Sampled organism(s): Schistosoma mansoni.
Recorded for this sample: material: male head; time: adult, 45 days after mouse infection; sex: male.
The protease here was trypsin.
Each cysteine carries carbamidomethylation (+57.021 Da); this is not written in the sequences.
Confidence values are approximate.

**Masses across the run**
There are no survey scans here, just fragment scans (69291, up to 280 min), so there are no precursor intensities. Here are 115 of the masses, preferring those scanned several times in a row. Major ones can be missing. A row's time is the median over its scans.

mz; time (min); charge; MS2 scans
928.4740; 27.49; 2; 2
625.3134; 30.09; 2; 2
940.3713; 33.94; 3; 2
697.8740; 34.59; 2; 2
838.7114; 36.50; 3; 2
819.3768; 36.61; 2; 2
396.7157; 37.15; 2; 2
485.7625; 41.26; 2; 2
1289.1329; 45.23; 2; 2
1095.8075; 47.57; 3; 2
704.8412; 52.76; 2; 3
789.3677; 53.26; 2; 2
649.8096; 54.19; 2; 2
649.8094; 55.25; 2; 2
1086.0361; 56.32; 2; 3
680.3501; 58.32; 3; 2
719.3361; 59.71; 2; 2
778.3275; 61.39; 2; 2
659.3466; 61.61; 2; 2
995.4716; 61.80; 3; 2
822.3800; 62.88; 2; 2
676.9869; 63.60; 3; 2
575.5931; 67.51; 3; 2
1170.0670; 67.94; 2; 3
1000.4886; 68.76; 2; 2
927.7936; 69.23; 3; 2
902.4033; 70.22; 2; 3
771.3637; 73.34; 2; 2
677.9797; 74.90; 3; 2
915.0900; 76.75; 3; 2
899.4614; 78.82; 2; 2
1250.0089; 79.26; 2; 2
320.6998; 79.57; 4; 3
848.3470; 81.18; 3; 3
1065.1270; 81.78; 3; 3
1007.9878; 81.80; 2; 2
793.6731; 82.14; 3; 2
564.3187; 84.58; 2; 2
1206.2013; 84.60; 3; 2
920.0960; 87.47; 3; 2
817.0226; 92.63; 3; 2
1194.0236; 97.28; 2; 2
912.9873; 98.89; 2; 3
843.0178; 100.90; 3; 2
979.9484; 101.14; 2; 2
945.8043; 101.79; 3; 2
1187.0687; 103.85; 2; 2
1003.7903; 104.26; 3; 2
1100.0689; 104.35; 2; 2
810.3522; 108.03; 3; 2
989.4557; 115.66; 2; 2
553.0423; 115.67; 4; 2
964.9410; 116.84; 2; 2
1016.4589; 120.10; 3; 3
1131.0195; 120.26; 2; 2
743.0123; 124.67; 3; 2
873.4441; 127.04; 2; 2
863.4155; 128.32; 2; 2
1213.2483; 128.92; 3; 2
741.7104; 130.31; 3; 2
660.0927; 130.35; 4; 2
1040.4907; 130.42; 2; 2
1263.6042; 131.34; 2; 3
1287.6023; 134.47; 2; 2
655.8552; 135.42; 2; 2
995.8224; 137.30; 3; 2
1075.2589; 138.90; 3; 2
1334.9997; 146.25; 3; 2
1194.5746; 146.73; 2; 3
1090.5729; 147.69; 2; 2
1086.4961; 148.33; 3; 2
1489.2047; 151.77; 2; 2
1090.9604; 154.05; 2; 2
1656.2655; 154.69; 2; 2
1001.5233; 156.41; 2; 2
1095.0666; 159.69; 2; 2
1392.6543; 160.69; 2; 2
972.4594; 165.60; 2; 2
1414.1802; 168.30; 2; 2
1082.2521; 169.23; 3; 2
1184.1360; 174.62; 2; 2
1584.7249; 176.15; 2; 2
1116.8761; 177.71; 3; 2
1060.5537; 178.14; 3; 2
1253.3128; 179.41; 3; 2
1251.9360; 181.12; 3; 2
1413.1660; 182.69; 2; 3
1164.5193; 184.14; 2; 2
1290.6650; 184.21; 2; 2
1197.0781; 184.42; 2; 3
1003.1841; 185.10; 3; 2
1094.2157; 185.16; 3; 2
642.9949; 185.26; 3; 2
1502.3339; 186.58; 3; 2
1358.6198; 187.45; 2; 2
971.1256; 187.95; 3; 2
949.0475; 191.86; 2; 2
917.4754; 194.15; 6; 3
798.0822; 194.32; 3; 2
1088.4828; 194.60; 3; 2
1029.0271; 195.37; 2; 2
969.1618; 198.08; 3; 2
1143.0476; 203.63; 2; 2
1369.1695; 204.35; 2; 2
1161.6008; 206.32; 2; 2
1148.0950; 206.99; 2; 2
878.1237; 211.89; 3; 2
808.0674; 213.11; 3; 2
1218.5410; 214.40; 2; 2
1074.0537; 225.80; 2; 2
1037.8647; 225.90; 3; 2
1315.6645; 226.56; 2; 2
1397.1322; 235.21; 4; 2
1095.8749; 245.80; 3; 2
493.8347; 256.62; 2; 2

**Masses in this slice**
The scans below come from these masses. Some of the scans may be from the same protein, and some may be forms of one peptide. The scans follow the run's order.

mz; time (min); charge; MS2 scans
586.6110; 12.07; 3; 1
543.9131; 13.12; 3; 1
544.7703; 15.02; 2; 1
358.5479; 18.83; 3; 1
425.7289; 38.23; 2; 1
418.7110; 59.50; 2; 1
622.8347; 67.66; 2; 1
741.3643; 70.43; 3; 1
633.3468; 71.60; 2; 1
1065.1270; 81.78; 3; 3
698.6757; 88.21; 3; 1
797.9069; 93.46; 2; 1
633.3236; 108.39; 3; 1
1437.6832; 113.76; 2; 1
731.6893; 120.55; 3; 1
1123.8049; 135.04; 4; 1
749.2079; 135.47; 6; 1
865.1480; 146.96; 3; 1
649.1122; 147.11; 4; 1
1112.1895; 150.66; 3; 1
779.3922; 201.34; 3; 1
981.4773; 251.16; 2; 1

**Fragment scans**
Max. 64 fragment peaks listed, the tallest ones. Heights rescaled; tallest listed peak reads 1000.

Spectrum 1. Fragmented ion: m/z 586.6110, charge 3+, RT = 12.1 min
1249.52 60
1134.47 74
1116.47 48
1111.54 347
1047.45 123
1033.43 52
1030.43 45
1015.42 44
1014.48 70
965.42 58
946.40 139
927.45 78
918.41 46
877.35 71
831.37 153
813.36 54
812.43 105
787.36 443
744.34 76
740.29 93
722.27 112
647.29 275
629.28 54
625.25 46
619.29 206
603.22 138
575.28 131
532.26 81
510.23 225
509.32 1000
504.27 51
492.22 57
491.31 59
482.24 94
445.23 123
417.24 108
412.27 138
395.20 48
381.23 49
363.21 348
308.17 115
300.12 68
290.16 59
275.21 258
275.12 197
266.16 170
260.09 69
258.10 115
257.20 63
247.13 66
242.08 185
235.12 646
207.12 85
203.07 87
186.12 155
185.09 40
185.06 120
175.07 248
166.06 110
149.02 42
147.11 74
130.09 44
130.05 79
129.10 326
Putative peptide: DSGLHHPSDSTDPHKK
Chance of being right: 99%
Explained peaks: 509.32 is y4, 235.12 is HP internal, 363.21 is PHK internal, 1111.54 is y10, 129.10 is y1-H2O, 647.29 is b6, 275.21 is y2, 175.07 is a2, 510.23 is b5, 619.29 is a6, 275.12 is HH internal, 242.08 is b3-H2O, 266.16 is HK internal, 831.37 is b8, 946.40 is b9, 412.27 is y3, 603.22 is PSDSTD internal, 445.23 is GLHH internal, 185.06 is b2-H2O, 308.17 is GLH internal, 812.43 is y7, 482.24 is a5, 203.07 is b2, 207.12 is HP-CO internal, 927.45 is y8, 744.34 is b7, 147.11 is y1, 1134.47 is b11, 1014.48 is y9, 260.09 is b3, 300.12 is PSD internal, 247.13 is HH-CO internal, 257.20 is y2-H2O, 1249.52 is b12, 491.31 is y4-H2O, 492.22 is b5-H2O, 629.28 is b6-H2O, 813.36 is b8-H2O, 1033.43 is b10, 1116.47 is b11-H2O, 395.20 is SGLH internal, 625.25 is b12²⁺, 918.41 is a9, 130.09 is y1-NH3, 1015.42 is b10-H2O, 185.09 is PS internal

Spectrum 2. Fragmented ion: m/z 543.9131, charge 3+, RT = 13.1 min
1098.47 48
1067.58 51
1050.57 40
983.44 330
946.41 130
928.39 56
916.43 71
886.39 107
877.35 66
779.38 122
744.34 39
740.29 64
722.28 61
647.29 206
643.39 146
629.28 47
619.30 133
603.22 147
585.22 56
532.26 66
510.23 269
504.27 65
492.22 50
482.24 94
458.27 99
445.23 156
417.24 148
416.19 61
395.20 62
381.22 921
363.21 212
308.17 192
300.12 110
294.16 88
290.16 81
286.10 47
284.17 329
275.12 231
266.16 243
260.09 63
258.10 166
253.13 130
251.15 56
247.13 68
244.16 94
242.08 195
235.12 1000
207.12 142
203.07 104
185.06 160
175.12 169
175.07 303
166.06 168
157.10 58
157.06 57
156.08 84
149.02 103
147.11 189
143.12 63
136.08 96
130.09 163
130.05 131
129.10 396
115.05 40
Against scan 1, the neutral mass is about 128.09 Da lighter. Shared peaks include that scan's b2, b3, b5, b6, b7, b9 and y1. Moved by the same mass: that scan's y3 to 284.17 (y2 here), y4 to 381.22 (y3 here), y9 to 886.39 (y8 here), y10 to 983.44 (y9 here).
Putative peptide: DSGLHHPSDSTDPHK
Chance of being right: 99%
Explained peaks: 381.22 is y3, 129.10 is y1-H2O, 983.44 is y9, 284.17 is y2, 175.07 is a2, 510.23 is b5, 266.16 is y2-H2O, 363.21 is y3-H2O, 647.29 is b6, 242.08 is b3-H2O, 308.17 is GLH internal, 147.11 is y1, 130.09 is y1-NH3, 185.06 is b2-H2O, 445.23 is GLHH internal, 603.22 is PSDSTD internal, 619.30 is a6, 946.41 is b9, 300.12 is PSD internal, 886.39 is y8, 203.07 is b2, 482.24 is a5, 260.09 is b3, 395.20 is SGLH internal, 416.19 is b8²⁺, 928.39 is b9-H2O, 492.22 is y9²⁺, 629.28 is y11²⁺, 744.34 is b7

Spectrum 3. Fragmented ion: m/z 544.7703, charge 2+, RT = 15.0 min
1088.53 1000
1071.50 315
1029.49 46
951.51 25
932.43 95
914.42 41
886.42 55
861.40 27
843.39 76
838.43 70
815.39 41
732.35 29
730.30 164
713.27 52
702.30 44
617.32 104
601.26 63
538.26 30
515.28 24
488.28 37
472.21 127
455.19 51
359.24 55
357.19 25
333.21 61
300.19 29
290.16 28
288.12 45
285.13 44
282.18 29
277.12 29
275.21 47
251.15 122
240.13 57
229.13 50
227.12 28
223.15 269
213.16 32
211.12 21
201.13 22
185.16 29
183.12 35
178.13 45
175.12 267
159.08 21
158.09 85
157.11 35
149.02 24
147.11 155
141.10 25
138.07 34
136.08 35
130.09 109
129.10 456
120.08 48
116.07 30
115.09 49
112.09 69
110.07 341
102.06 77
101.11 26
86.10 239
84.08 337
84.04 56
Putative peptide: RAEDEELAR
Chance of being right: 99%
Explained peaks: 1088.53 is parent, 175.12 is y1, 86.10 is L/I immonium, 730.30 is b6, 472.21 is b4, 617.32 is y5, 932.43 is y8, 158.09 is y1-NH3, 102.06 is E immonium, 843.39 is b7, 112.09 is R-NH3 immonium, 601.26 is b5, 84.04 is E-H2O immonium, 359.24 is y3, 886.42 is a8, 713.27 is b6-NH3, 455.19 is b4-NH3, 229.13 is y2-NH3, 702.30 is a6, 815.39 is a7, 914.42 is b8, 488.28 is y4, 157.11 is y1-H2O, 732.35 is y6, 861.40 is y7, 357.19 is b3, 211.12 is b2-NH3

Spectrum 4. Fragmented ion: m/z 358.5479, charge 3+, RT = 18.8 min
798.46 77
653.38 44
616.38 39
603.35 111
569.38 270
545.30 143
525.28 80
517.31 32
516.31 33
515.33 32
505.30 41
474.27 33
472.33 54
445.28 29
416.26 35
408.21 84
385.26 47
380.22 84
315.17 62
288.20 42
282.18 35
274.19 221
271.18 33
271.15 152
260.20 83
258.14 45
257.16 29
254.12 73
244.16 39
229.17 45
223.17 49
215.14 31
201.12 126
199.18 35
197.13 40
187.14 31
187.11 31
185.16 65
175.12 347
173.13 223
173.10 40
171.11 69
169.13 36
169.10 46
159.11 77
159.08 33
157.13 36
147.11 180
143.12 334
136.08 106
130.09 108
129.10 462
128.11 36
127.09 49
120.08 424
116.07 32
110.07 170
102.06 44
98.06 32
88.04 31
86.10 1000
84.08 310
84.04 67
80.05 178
Putative peptide: NRHPPALLR
Chance of being right: 99%
Explained peaks: 86.10 is L/I immonium, 175.12 is y1, 569.38 is y5, 110.07 is H immonium, 271.15 is b2, 408.21 is b3, 380.22 is a3, 254.12 is b2-NH3, 472.33 is y4, 288.20 is y2, 282.18 is PAL internal, 271.18 is y2-NH3

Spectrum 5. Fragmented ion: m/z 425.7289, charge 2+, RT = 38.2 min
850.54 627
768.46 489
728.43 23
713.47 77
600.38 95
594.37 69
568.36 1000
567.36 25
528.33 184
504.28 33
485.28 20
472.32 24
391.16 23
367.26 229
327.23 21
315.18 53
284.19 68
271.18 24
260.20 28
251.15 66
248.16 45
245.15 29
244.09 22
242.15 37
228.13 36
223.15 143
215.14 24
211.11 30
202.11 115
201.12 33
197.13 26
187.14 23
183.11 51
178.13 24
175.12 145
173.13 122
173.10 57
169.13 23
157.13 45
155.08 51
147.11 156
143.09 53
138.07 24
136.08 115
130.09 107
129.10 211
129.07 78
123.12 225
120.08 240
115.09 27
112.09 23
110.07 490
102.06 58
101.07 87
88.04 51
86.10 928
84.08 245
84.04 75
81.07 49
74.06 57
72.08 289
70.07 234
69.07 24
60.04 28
Putative peptide: no peptide assigned

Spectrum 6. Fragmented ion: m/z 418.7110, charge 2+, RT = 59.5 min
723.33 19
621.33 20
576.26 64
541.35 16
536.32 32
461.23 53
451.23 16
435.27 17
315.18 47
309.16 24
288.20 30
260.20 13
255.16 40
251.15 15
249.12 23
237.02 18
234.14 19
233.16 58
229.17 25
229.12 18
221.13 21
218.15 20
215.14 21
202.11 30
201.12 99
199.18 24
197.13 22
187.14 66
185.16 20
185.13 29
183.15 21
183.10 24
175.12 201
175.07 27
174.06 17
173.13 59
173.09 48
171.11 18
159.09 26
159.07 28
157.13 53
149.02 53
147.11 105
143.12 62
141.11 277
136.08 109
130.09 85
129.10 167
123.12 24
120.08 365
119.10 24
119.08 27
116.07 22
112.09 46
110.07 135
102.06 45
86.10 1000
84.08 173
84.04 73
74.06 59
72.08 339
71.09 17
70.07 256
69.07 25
Putative peptide: LFAEDGGK
Chance of being right: 70%
Not ruled out: other (30%)
Explained peaks: 86.10 is L/I immonium, 120.08 is F immonium, 84.08 is K-NH3 immonium, 129.10 is y1-H2O, 147.11 is y1, 130.09 is y1-NH3, 84.04 is E-H2O immonium, 576.26 is b5, 233.16 is a2, 461.23 is b4, 102.06 is E immonium, 723.33 is y7

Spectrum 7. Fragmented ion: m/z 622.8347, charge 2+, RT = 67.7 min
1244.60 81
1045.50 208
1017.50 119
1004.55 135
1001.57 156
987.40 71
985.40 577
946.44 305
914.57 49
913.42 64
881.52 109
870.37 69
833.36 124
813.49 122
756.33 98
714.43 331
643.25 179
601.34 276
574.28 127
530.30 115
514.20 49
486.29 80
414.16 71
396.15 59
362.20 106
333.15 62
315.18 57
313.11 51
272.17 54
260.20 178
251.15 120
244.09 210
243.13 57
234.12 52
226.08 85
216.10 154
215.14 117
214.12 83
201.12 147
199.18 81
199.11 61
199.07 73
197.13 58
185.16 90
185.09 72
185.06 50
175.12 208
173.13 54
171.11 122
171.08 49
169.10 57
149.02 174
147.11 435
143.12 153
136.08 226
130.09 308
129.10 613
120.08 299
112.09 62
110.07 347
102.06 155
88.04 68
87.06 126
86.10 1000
Putative peptide: NESTVIAAAVGGR
Chance of being right: 99%
Explained peaks: 86.10 is L/I immonium, 714.43 is y8, 601.34 is y7, 244.09 is b2, 175.12 is y1, 1001.57 is y11, 102.06 is E immonium, 216.10 is a2, 87.06 is a1, 813.49 is y9, 530.30 is y6, 226.08 is b2-H2O, 214.12 is AAA internal, 414.16 is b4-H2O, 112.09 is R-NH3 immonium, 313.11 is b3-H2O

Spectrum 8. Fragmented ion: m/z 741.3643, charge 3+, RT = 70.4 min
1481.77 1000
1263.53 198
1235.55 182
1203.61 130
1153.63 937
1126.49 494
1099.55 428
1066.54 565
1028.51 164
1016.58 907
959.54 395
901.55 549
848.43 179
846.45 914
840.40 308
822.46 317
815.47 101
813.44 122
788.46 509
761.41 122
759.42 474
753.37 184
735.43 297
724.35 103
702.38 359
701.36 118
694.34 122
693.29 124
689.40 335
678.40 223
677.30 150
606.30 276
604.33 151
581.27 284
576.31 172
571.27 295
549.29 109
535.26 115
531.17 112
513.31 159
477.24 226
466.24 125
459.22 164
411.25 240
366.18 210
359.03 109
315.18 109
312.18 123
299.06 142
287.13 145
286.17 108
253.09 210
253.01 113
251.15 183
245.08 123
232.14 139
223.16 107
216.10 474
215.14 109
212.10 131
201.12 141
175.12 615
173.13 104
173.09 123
Putative peptide: TQGFHPNSEQHLSPILCTR
Chance of being right: 90%
Explained peaks: 846.45 is y7, 175.12 is y1, 1126.49 is b10, 759.42 is y6, 959.54 is y8, 571.27 is b5, 1263.53 is b11, 1235.55 is a11, 604.33 is y10-NH3²⁺, 287.13 is b3, 212.10 is b2-H2O, 466.24 is QHLS internal, 549.29 is y4

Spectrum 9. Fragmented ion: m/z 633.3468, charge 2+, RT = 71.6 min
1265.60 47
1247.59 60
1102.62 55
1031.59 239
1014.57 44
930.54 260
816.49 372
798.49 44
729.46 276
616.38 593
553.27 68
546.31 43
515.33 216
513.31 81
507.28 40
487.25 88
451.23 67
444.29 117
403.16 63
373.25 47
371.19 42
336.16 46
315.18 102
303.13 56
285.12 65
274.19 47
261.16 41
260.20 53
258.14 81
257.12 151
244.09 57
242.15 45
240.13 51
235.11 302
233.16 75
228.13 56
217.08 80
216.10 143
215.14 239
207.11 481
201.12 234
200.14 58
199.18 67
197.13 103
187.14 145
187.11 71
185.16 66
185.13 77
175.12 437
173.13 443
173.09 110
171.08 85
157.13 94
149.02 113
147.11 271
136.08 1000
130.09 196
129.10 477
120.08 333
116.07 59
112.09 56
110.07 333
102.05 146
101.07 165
Putative peptide: YATNSLTAAVVR
Chance of being right: 99%
Explained peaks: 136.08 is Y immonium, 616.38 is y6, 207.11 is a2, 173.13 is SL-CO internal, 175.12 is y1, 816.49 is y8, 235.11 is b2, 729.46 is y7, 930.54 is y9, 215.14 is LT internal, 1031.59 is y10, 201.12 is SL internal, 515.33 is y5, 187.14 is LT-CO internal, 216.10 is TN internal, 444.29 is y4, 173.09 is AT internal, 197.13 is LT-H2O internal, 285.12 is TNS-H2O internal, 112.09 is R-NH3 immonium, 303.13 is TNS internal, 1102.62 is y11, 373.25 is y3, 274.19 is y2, 336.16 is b3, 242.15 is AAV internal, 798.49 is y8-H2O

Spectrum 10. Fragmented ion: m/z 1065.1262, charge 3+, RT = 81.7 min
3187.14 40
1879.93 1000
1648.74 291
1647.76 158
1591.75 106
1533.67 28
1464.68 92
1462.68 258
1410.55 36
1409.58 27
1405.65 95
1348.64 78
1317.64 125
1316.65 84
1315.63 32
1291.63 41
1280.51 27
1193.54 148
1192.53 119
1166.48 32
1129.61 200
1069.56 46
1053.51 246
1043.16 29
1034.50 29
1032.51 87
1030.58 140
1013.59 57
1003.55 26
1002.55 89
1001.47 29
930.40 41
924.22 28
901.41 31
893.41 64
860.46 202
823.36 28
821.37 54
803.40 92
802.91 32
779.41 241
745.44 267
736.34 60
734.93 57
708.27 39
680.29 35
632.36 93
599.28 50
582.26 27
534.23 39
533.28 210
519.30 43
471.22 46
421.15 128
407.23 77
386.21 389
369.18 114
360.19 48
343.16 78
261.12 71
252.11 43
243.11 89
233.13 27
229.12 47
Putative peptide: DLNQQHNSNDNEHGGAGGGVCGDDIVFPGGR
Chance of being right: 99%
Explained peaks: 386.21 is y4, 745.44 is y7, 1462.68 is y15, 533.28 is y5, 860.46 is y8, 1647.76 is y18, 1193.54 is y11+i, 1192.53 is y11, 369.18 is y4-NH3, 1405.65 is y14, 632.36 is y6, 243.11 is GGAG internal, 1032.51 is y10, 343.16 is b3, 1348.64 is y13, 736.34 is b6, 599.28 is b5, 229.12 is b2, 471.22 is b4, 252.11 is HGG internal, 1291.63 is y12, 1166.48 is b10, 582.26 is b5-NH3, 1409.58 is b12, 1280.51 is b11

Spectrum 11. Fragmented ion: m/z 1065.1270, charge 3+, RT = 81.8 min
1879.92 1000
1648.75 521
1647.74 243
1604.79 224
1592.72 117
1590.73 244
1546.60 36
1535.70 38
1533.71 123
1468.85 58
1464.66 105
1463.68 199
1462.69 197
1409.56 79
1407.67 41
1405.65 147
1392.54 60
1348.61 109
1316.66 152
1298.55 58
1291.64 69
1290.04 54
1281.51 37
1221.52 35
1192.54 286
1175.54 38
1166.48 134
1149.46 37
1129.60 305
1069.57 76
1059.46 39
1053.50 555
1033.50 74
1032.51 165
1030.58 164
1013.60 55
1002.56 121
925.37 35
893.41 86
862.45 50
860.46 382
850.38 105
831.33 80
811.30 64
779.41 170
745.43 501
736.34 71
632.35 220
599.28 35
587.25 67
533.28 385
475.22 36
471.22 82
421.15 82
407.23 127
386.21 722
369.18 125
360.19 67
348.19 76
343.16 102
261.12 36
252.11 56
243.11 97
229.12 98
Same precursor as scan 10 and at about the same time. Recurring here: that scan's y7, y8, y10, y11, y13, y14, y15 and y18.
Putative peptide: DLNQQHNSNDNEHGGAGGGVCGDDIVFPGGR
Chance of being right: 99%
Explained peaks: 386.21 is y4, 745.43 is y7, 533.28 is y5, 860.46 is y8, 1192.54 is y11, 1590.73 is y17, 1647.74 is y18, 632.35 is y6, 1463.68 is y15+i, 1462.69 is y15, 1032.51 is y10, 1405.65 is y14, 1166.48 is b10, 369.18 is y4-NH3, 1533.71 is y16, 1348.61 is y13, 850.38 is b7, 343.16 is b3, 229.12 is b2, 243.11 is NQ internal, 471.22 is b4, 1409.56 is b12, 736.34 is b6, 1392.54 is b12-NH3, 252.11 is HN internal, 1059.46 is parent-NH3³⁺, 1281.51 is b25²⁺, 1149.46 is b10-NH3, 1546.60 is b13, 599.28 is b5

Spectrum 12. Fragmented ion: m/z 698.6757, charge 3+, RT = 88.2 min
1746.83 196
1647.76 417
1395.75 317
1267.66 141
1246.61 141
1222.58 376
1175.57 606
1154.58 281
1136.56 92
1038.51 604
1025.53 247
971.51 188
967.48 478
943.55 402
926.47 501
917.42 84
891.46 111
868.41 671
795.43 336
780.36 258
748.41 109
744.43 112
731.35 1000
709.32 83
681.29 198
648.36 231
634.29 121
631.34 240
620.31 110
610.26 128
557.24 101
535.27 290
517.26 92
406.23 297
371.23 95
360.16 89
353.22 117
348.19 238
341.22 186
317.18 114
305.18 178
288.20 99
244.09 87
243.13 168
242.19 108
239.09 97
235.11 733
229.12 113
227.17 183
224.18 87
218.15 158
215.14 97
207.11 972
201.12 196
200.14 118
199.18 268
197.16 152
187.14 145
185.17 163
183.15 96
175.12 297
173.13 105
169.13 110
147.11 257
Putative peptide: SFLVSADQAHAVHPSWGER
Chance of being right: 99%
Explained peaks: 731.35 is y6, 207.11 is a2, 235.11 is b2, 868.41 is y7, 1175.57 is y10, 1038.51 is y9, 967.48 is y8, 1647.76 is y15, 175.12 is y1, 348.19 is b3, 1746.83 is y16, 1246.61 is y11, 634.29 is y5, 557.24 is PSWGE internal, 244.09 is DQ internal
Probable co-eluting peptide: KLEVMFIETSAK, 2+, precursor 698.38. Ions: 147.11 is y1, 218.15 is y2, 242.19 is b2, 305.18 is y3, 371.23 is b3, 406.23 is y4, 535.27 is y5, 648.36 is y6, 748.41 is b6, 795.43 is y7, 926.47 is y8, 1025.53 is y9, 1154.58 is y10, 1267.66 is y11

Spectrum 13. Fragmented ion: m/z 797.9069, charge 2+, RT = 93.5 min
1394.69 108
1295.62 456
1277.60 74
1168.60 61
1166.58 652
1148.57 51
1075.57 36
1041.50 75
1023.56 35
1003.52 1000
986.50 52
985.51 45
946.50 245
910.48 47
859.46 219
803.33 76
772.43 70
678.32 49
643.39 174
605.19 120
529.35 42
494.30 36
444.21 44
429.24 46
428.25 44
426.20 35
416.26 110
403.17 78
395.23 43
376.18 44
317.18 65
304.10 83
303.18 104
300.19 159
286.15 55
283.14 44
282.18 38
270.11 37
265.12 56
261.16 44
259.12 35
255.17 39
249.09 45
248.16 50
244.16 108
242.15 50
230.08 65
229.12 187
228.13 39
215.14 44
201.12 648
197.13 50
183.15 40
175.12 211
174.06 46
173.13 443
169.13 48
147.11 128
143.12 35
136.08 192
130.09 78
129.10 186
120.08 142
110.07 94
Putative peptide: SLVEYGSSENLIQR
Chance of being right: 99%
Explained peaks: 1003.52 is y9, 1166.58 is y10, 201.12 is b2, 1295.62 is y11, 173.13 is a2, 946.50 is y8, 859.46 is y7, 175.12 is y1, 136.08 is Y immonium, 229.12 is VE internal, 643.39 is y5, 300.19 is b3, 416.26 is y3, 1394.69 is y12, 303.18 is y2, 1277.60 is y11-H2O, 772.43 is y6, 286.15 is y2-NH3, 986.50 is y9-NH3, 1148.57 is y10-H2O, 242.15 is IQ internal, 429.24 is b4, 985.51 is y9-H2O, 444.21 is SENL internal, 529.35 is y4, 228.13 is NL internal, 282.18 is b3-H2O

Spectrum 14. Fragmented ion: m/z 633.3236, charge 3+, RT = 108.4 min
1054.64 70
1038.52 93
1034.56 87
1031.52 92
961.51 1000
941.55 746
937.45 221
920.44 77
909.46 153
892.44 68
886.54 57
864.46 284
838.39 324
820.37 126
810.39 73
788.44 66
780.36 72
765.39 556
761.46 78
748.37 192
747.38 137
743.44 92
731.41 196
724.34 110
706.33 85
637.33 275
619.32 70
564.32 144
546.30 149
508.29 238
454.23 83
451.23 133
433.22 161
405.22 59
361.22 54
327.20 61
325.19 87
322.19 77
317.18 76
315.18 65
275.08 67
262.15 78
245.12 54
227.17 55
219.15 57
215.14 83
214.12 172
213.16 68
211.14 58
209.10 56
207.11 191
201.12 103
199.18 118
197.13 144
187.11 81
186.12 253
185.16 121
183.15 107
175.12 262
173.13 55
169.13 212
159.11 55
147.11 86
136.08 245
Putative peptide: EIAHLCNVPVQEFVSR
Chance of being right: 99%
Explained peaks: 961.51 is y8, 765.39 is y6, 838.39 is b7, 864.46 is y7, 637.33 is y5, 175.12 is y1, 186.12 is NV-CO internal, 508.29 is y4, 937.45 is b8, 169.13 is VP-CO internal, 748.37 is y6-NH3, 214.12 is NV internal, 433.22 is b4-H2O, 909.46 is a8, 546.30 is b5-H2O, 197.13 is VP internal, 564.32 is b5, 747.38 is y6-H2O, 451.23 is b4, 820.37 is b7-H2O, 724.34 is b6, 325.19 is PVQ internal, 706.33 is b6-H2O, 215.14 is a2, 454.23 is PVQE internal, 187.11 is VS internal, 262.15 is y2, 920.44 is b8-NH3, 322.19 is IAH internal, 810.39 is b14-NH3²⁺, 619.32 is y5-H2O, 275.08 is CN internal, 209.10 is AH internal, 159.11 is VS-CO internal, 361.22 is y3, 245.12 is y2-NH3

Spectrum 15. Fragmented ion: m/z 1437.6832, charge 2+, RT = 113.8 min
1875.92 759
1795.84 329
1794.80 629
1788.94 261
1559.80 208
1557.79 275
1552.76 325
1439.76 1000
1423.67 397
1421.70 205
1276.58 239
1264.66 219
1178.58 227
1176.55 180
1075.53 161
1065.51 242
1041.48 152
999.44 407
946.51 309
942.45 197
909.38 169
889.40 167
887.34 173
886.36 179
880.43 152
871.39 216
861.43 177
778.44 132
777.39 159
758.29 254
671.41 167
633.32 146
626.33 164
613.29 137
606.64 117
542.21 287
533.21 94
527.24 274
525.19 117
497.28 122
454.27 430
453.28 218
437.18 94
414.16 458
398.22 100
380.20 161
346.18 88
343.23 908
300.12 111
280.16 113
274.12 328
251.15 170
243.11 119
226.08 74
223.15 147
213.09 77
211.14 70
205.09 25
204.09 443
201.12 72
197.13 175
Putative peptide: LPSDNQTDQPLLECSTESSTSLQPVK
Chance of being right: 90%
Explained peaks: 343.23 is y3, 1875.92 is y17, 414.16 is PSDN internal, 454.27 is y4-NH3, 999.44 is b9, 1423.67 is y13, 946.51 is y9, 527.24 is b5, 453.28 is y4-H2O, 871.39 is b8, 671.41 is y6, 280.16 is b3-H2O, 300.12 is PSD internal, 211.14 is b2

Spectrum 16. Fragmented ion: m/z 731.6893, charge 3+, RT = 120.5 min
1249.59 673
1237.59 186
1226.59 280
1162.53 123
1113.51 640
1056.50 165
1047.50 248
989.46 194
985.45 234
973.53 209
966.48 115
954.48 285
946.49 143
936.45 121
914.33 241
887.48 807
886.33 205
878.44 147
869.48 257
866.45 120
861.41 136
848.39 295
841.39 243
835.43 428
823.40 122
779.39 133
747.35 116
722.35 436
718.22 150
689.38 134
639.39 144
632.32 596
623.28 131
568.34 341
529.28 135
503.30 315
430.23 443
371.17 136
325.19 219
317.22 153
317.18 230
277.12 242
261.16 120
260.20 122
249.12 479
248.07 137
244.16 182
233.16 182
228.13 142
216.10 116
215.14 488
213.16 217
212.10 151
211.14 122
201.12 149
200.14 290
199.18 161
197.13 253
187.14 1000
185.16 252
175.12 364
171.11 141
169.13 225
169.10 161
Putative peptide: FETGNGFTLLGAHTDSPCLR
Chance of being right: 90%
Explained peaks: 1113.51 is y10, 632.32 is y5, 249.12 is a2, 175.12 is y1, 848.39 is y7, 1226.59 is y11, 277.12 is b2, 985.45 is y8, 1056.50 is y9, 371.17 is PCL internal, 747.35 is y6
Probable co-eluting peptide: LTSDCPTWWGLK, 2+, precursor 732.35. Ions: 215.14 is b2, 260.20 is y2, 317.22 is y3, 503.30 is y4, 887.48 is y7, 1047.50 is y8, 1162.53 is y9

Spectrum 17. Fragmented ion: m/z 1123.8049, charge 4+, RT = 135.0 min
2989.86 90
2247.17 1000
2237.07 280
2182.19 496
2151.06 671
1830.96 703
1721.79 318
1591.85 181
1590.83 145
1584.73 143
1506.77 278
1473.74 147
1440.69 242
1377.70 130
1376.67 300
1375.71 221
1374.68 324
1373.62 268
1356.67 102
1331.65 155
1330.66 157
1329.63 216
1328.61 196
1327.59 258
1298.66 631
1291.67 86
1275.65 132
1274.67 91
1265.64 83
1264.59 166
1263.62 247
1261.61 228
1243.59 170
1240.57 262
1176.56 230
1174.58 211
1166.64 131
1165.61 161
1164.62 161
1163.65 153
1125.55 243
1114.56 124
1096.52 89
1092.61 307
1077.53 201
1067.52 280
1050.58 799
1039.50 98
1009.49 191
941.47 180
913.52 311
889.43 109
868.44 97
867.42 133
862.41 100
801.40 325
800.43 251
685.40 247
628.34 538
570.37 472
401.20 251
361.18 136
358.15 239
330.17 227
Putative peptide: TDLAVTHEAASYNPNHITAQQYFSPNINTQIHLDDIGRPK picked at isotope +2
Chance of being right: 50%
Not ruled out: TDLAVTHEAASYNPNHITAQQ[Deamidated]YFSPNINTQIHLDDIGRPK picked at isotope +1 (15%); TDLAVTHEAASYNPNHITAQ[Deamidated]QYFSPNINTQIHLDDIGRPK picked at isotope +1 (10%); TDLAVTHEAASYNPN[Deamidated]HITAQQYFSPNINTQIHLDDIGRPK picked at isotope +1 (5%); other (20%)
Either deamidation, or the instrument picked a heavier isotope.
Explained peaks (first sequence): 1050.58 is y9, 1830.96 is y16, 570.37 is y5, 1721.79 is b16, 913.52 is y8, 1373.62 is b13, 401.20 is b4, 800.43 is y7, 685.40 is y6, 330.17 is b3, 1375.71 is y12-NH3, 1009.49 is b10, 1163.65 is y10, 1584.73 is b15, 867.42 is b8, 1114.56 is y19²⁺, 1274.67 is y11-NH3, 1096.52 is b11

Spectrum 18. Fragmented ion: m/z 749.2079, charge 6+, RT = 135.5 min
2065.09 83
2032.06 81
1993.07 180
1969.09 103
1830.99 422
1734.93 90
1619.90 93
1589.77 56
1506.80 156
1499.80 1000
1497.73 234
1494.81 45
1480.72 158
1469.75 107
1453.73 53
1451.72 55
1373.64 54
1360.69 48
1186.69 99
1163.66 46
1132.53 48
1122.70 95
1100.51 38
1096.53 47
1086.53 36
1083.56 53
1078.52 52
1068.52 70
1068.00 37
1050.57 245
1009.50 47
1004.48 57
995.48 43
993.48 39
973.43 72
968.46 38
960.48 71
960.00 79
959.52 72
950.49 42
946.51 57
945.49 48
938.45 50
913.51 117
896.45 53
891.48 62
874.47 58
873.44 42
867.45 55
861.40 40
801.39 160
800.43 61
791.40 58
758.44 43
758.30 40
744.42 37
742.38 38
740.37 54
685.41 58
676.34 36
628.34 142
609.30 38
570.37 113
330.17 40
Putative peptide: TDLAVTHEAASYNPNHITAQQYFSPNINTQIHLDDIGRPK
Chance of being right: 99%
Explained peaks: 1830.99 is y16, 1050.57 is y9, 1506.80 is y13, 913.51 is y8, 570.37 is y5, 1619.90 is y14, 2065.09 is y18, 959.52 is y17²⁺, 800.43 is y7, 685.41 is y6, 1373.64 is b13, 1453.73 is y25²⁺, 1078.52 is b11-H2O, 938.45 is b9, 1096.53 is b11, 1009.50 is b10, 1163.66 is y10, 995.48 is b27³⁺, 950.49 is y17-H2O²⁺, 330.17 is b3, 861.40 is b16²⁺, 968.46 is b18²⁺, 1068.00 is b20²⁺

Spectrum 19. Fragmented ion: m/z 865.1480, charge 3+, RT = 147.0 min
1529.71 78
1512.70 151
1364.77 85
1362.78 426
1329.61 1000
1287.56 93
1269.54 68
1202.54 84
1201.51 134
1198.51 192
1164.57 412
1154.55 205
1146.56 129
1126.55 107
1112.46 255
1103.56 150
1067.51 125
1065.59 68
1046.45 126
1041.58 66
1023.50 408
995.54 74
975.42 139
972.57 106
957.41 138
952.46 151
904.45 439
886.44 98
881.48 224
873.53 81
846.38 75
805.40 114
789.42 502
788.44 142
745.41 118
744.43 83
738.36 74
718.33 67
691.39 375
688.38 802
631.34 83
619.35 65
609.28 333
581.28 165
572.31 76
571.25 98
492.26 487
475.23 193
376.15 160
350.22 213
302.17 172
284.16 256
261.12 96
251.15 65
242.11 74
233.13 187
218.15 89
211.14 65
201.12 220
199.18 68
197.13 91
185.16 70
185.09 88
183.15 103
Putative peptide: LVHINNPIACVPSLAIHLNQEIK
Chance of being right: 90%
Explained peaks: 1362.78 is y12, 691.39 is b6, 881.48 is y7, 350.22 is b3, 788.44 is b7, 972.57 is b9, 631.34 is y5, 744.43 is y6, 185.16 is a2

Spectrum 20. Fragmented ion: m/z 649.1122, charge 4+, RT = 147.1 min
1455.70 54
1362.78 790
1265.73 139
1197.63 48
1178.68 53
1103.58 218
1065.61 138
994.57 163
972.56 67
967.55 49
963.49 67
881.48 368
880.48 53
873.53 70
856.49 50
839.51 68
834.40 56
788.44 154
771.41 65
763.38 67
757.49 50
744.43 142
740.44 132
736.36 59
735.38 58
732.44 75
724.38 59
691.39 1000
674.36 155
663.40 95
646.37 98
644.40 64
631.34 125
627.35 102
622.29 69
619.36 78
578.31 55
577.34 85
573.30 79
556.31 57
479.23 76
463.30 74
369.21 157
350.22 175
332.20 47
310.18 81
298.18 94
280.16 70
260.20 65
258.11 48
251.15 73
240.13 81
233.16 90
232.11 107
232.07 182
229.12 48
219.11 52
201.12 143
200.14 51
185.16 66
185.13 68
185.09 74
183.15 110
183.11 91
The same neutral mass as scan 19, at another charge and at about the same time. The peaks in common include that scan's b3, b6, b7, b9, y5, y6, y7 and y12.
Putative peptide: LVHINNPIACVPSLAIHLNQEIK
Chance of being right: 99%
Explained peaks: 691.39 is b6, 1362.78 is y12, 881.48 is y7, 232.07 is AC internal, 350.22 is b3, 994.57 is y8, 369.21 is PSLA internal, 674.36 is b6-NH3, 788.44 is b7, 201.12 is SL internal, 744.43 is y6, 1265.73 is y11, 1065.61 is y9, 631.34 is y5, 663.40 is a6, 298.18 is PSL internal, 183.11 is SL-H2O internal, 577.34 is b5, 619.36 is PSLAIH internal, 479.23 is HINN internal, 185.09 is PS internal, 463.30 is b4, 251.15 is HI internal, 280.16 is PSL-H2O internal, 185.13 is IA internal, 972.56 is b9, 185.16 is a2, 260.20 is y2, 771.41 is b7-NH3, 1178.68 is y10, 258.11 is QE internal

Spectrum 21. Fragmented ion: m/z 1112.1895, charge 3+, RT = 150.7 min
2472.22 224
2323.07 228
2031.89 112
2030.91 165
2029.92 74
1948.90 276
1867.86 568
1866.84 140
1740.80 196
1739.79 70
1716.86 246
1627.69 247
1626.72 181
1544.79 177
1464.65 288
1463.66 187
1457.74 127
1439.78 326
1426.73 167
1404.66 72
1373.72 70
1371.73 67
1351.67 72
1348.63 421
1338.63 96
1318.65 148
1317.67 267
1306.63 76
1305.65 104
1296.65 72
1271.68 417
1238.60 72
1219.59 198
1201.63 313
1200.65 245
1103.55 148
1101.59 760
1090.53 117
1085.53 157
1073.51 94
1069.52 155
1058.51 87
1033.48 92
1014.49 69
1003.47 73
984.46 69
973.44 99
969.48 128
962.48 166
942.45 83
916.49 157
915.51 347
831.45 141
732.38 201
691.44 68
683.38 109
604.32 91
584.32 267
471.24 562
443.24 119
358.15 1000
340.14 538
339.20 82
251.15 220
Putative peptide: GYHLIVENSPGHYGALYDEEQMVQMAVQR
Chance of being right: 99%
Explained peaks: 358.15 is b3, 1867.86 is y16, 471.24 is b4, 340.14 is b3-H2O, 1348.63 is y11, 1464.65 is y12+i, 584.32 is b5, 732.38 is y6, 1219.59 is y10, 1463.66 is y12, 1626.72 is y13, 962.48 is y8, 2030.91 is y17, 831.45 is y7, 443.24 is a4, 1090.53 is y9, 683.38 is b6, 1073.51 is y9-NH3, 604.32 is y5, 1058.51 is b19²⁺, 1739.79 is y14
Probable co-eluting peptide: LGVSANSVHGYVIGEHGDSSVAVWSNVNVAGVR, 3+, precursor 1112.90. Ions: 1085.53 is b11, 1101.59 is y10, 1200.65 is y11, 1271.68 is y12, 1716.86 is y17, 2472.22 is y24

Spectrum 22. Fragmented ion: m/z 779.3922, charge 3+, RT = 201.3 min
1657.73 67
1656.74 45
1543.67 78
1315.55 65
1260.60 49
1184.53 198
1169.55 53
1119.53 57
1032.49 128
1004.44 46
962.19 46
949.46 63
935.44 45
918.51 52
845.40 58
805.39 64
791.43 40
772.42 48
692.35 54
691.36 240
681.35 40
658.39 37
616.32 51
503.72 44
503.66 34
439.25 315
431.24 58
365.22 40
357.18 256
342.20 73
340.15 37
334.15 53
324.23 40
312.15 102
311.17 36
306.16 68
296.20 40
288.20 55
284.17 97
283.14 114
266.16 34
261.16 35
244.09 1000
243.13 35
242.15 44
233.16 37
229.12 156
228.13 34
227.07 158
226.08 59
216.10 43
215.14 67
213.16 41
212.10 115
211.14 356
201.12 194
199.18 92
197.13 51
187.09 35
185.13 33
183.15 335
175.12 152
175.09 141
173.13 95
Putative peptide: DQIIPIIDLMSEYNPYFHK
Chance of being right: 90%
Explained peaks: 244.09 is b2, 439.25 is PIID internal, 357.18 is b3, 691.36 is y5, 1184.53 is y9, 227.07 is b2-NH3, 284.17 is y2, 1543.67 is y12, 342.20 is IID internal, 1657.73 is y13+i, 1315.55 is y10, 805.39 is y6, 226.08 is b2-H2O, 431.24 is y3, 1656.74 is y13, 216.10 is a2, 324.23 is IIP internal, 340.15 is b3-NH3, 266.16 is y2-H2O

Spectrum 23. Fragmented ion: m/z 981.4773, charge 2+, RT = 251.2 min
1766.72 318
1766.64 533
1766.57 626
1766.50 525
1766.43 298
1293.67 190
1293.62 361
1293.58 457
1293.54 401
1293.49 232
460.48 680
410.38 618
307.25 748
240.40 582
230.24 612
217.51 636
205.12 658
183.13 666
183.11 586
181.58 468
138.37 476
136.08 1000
Putative peptide: no peptide assigned

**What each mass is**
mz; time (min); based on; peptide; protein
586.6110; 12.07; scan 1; DSGLHHPSDSTDPHKK; ANK_REP_REGION domain-containing protein (A0A3Q0KJ74)
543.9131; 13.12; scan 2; DSGLHHPSDSTDPHK; ANK_REP_REGION domain-containing protein (A0A3Q0KJ74)
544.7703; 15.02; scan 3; RAEDEELAR; ANK_REP_REGION domain-containing protein (A0A3Q0KJ74)
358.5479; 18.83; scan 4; NRHPPALLR; Aspartyl aminopeptidase (A0A5K4F0Y0)
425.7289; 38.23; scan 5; unknown; -
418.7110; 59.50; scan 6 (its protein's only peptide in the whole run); LFAEDGGK (uncertain); Kin17_mid domain-containing protein (A0A5K4EB25), if the peptide is right (rests on one peptide)
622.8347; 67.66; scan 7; NESTVIAAAVGGR; Aspartyl aminopeptidase (A0A5K4F0Y0)
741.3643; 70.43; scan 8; TQGFHPNSEQHLSPILCTR; Aspartyl aminopeptidase (A0A5K4F0Y0)
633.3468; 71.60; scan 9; YATNSLTAAVVR; Aspartyl aminopeptidase (A0A5K4F0Y0)
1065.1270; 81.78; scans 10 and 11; DLNQQHNSNDNEHGGAGGGVCGDDIVFPGGR; ANK_REP_REGION domain-containing protein (A0A3Q0KJ74)
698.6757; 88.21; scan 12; SFLVSADQAHAVHPSWGER; Aspartyl aminopeptidase (A0A5K4F0Y0)
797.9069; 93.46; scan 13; SLVEYGSSENLIQR; ANK_REP_REGION domain-containing protein (A0A3Q0KJ74)
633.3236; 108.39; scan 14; EIAHLCNVPVQEFVSR; Aspartyl aminopeptidase (A0A5K4F0Y0)
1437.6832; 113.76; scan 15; LPSDNQTDQPLLECSTESSTSLQPVK; ANK_REP_REGION domain-containing protein (A0A3Q0KJ74)
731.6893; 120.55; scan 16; FETGNGFTLLGAHTDSPCLR; Aspartyl aminopeptidase (A0A5K4F0Y0)
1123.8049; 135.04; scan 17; TDLAVTHEAASYNPNHITAQQYFSPNINTQIHLDDIGRPK picked at isotope +2 (uncertain); ANK_REP_REGION domain-containing protein (A0A3Q0KJ74)
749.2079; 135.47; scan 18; TDLAVTHEAASYNPNHITAQQYFSPNINTQIHLDDIGRPK; ANK_REP_REGION domain-containing protein (A0A3Q0KJ74)
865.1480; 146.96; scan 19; LVHINNPIACVPSLAIHLNQEIK; Aspartyl aminopeptidase (A0A5K4F0Y0)
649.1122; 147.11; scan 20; LVHINNPIACVPSLAIHLNQEIK; Aspartyl aminopeptidase (A0A5K4F0Y0)
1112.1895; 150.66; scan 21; GYHLIVENSPGHYGALYDEEQMVQMAVQR; ANK_REP_REGION domain-containing protein (A0A3Q0KJ74)
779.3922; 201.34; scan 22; DQIIPIIDLMSEYNPYFHK; ANK_REP_REGION domain-containing protein (A0A3Q0KJ74)
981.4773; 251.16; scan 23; unknown; -

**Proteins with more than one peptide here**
- Scans 1, 2, 3, 10, 11, 13, 15, 17, 18, 21 and 22: 9 peptides of ANK_REP_REGION domain-containing protein (A0A3Q0KJ74). These scans cover residues 312-342, 361-400, 425-443, 496-511, 520-545, 558-600 and 668-676 of its 685 residues.
- Scans 4, 7, 8, 9, 12, 14, 16, 19 and 20: 8 peptides of Aspartyl aminopeptidase (A0A5K4F0Y0). These scans cover residues 1034-1066, 1118-1159, 1197-1205, 1343-1361 and 1384-1411 of its 1501 residues.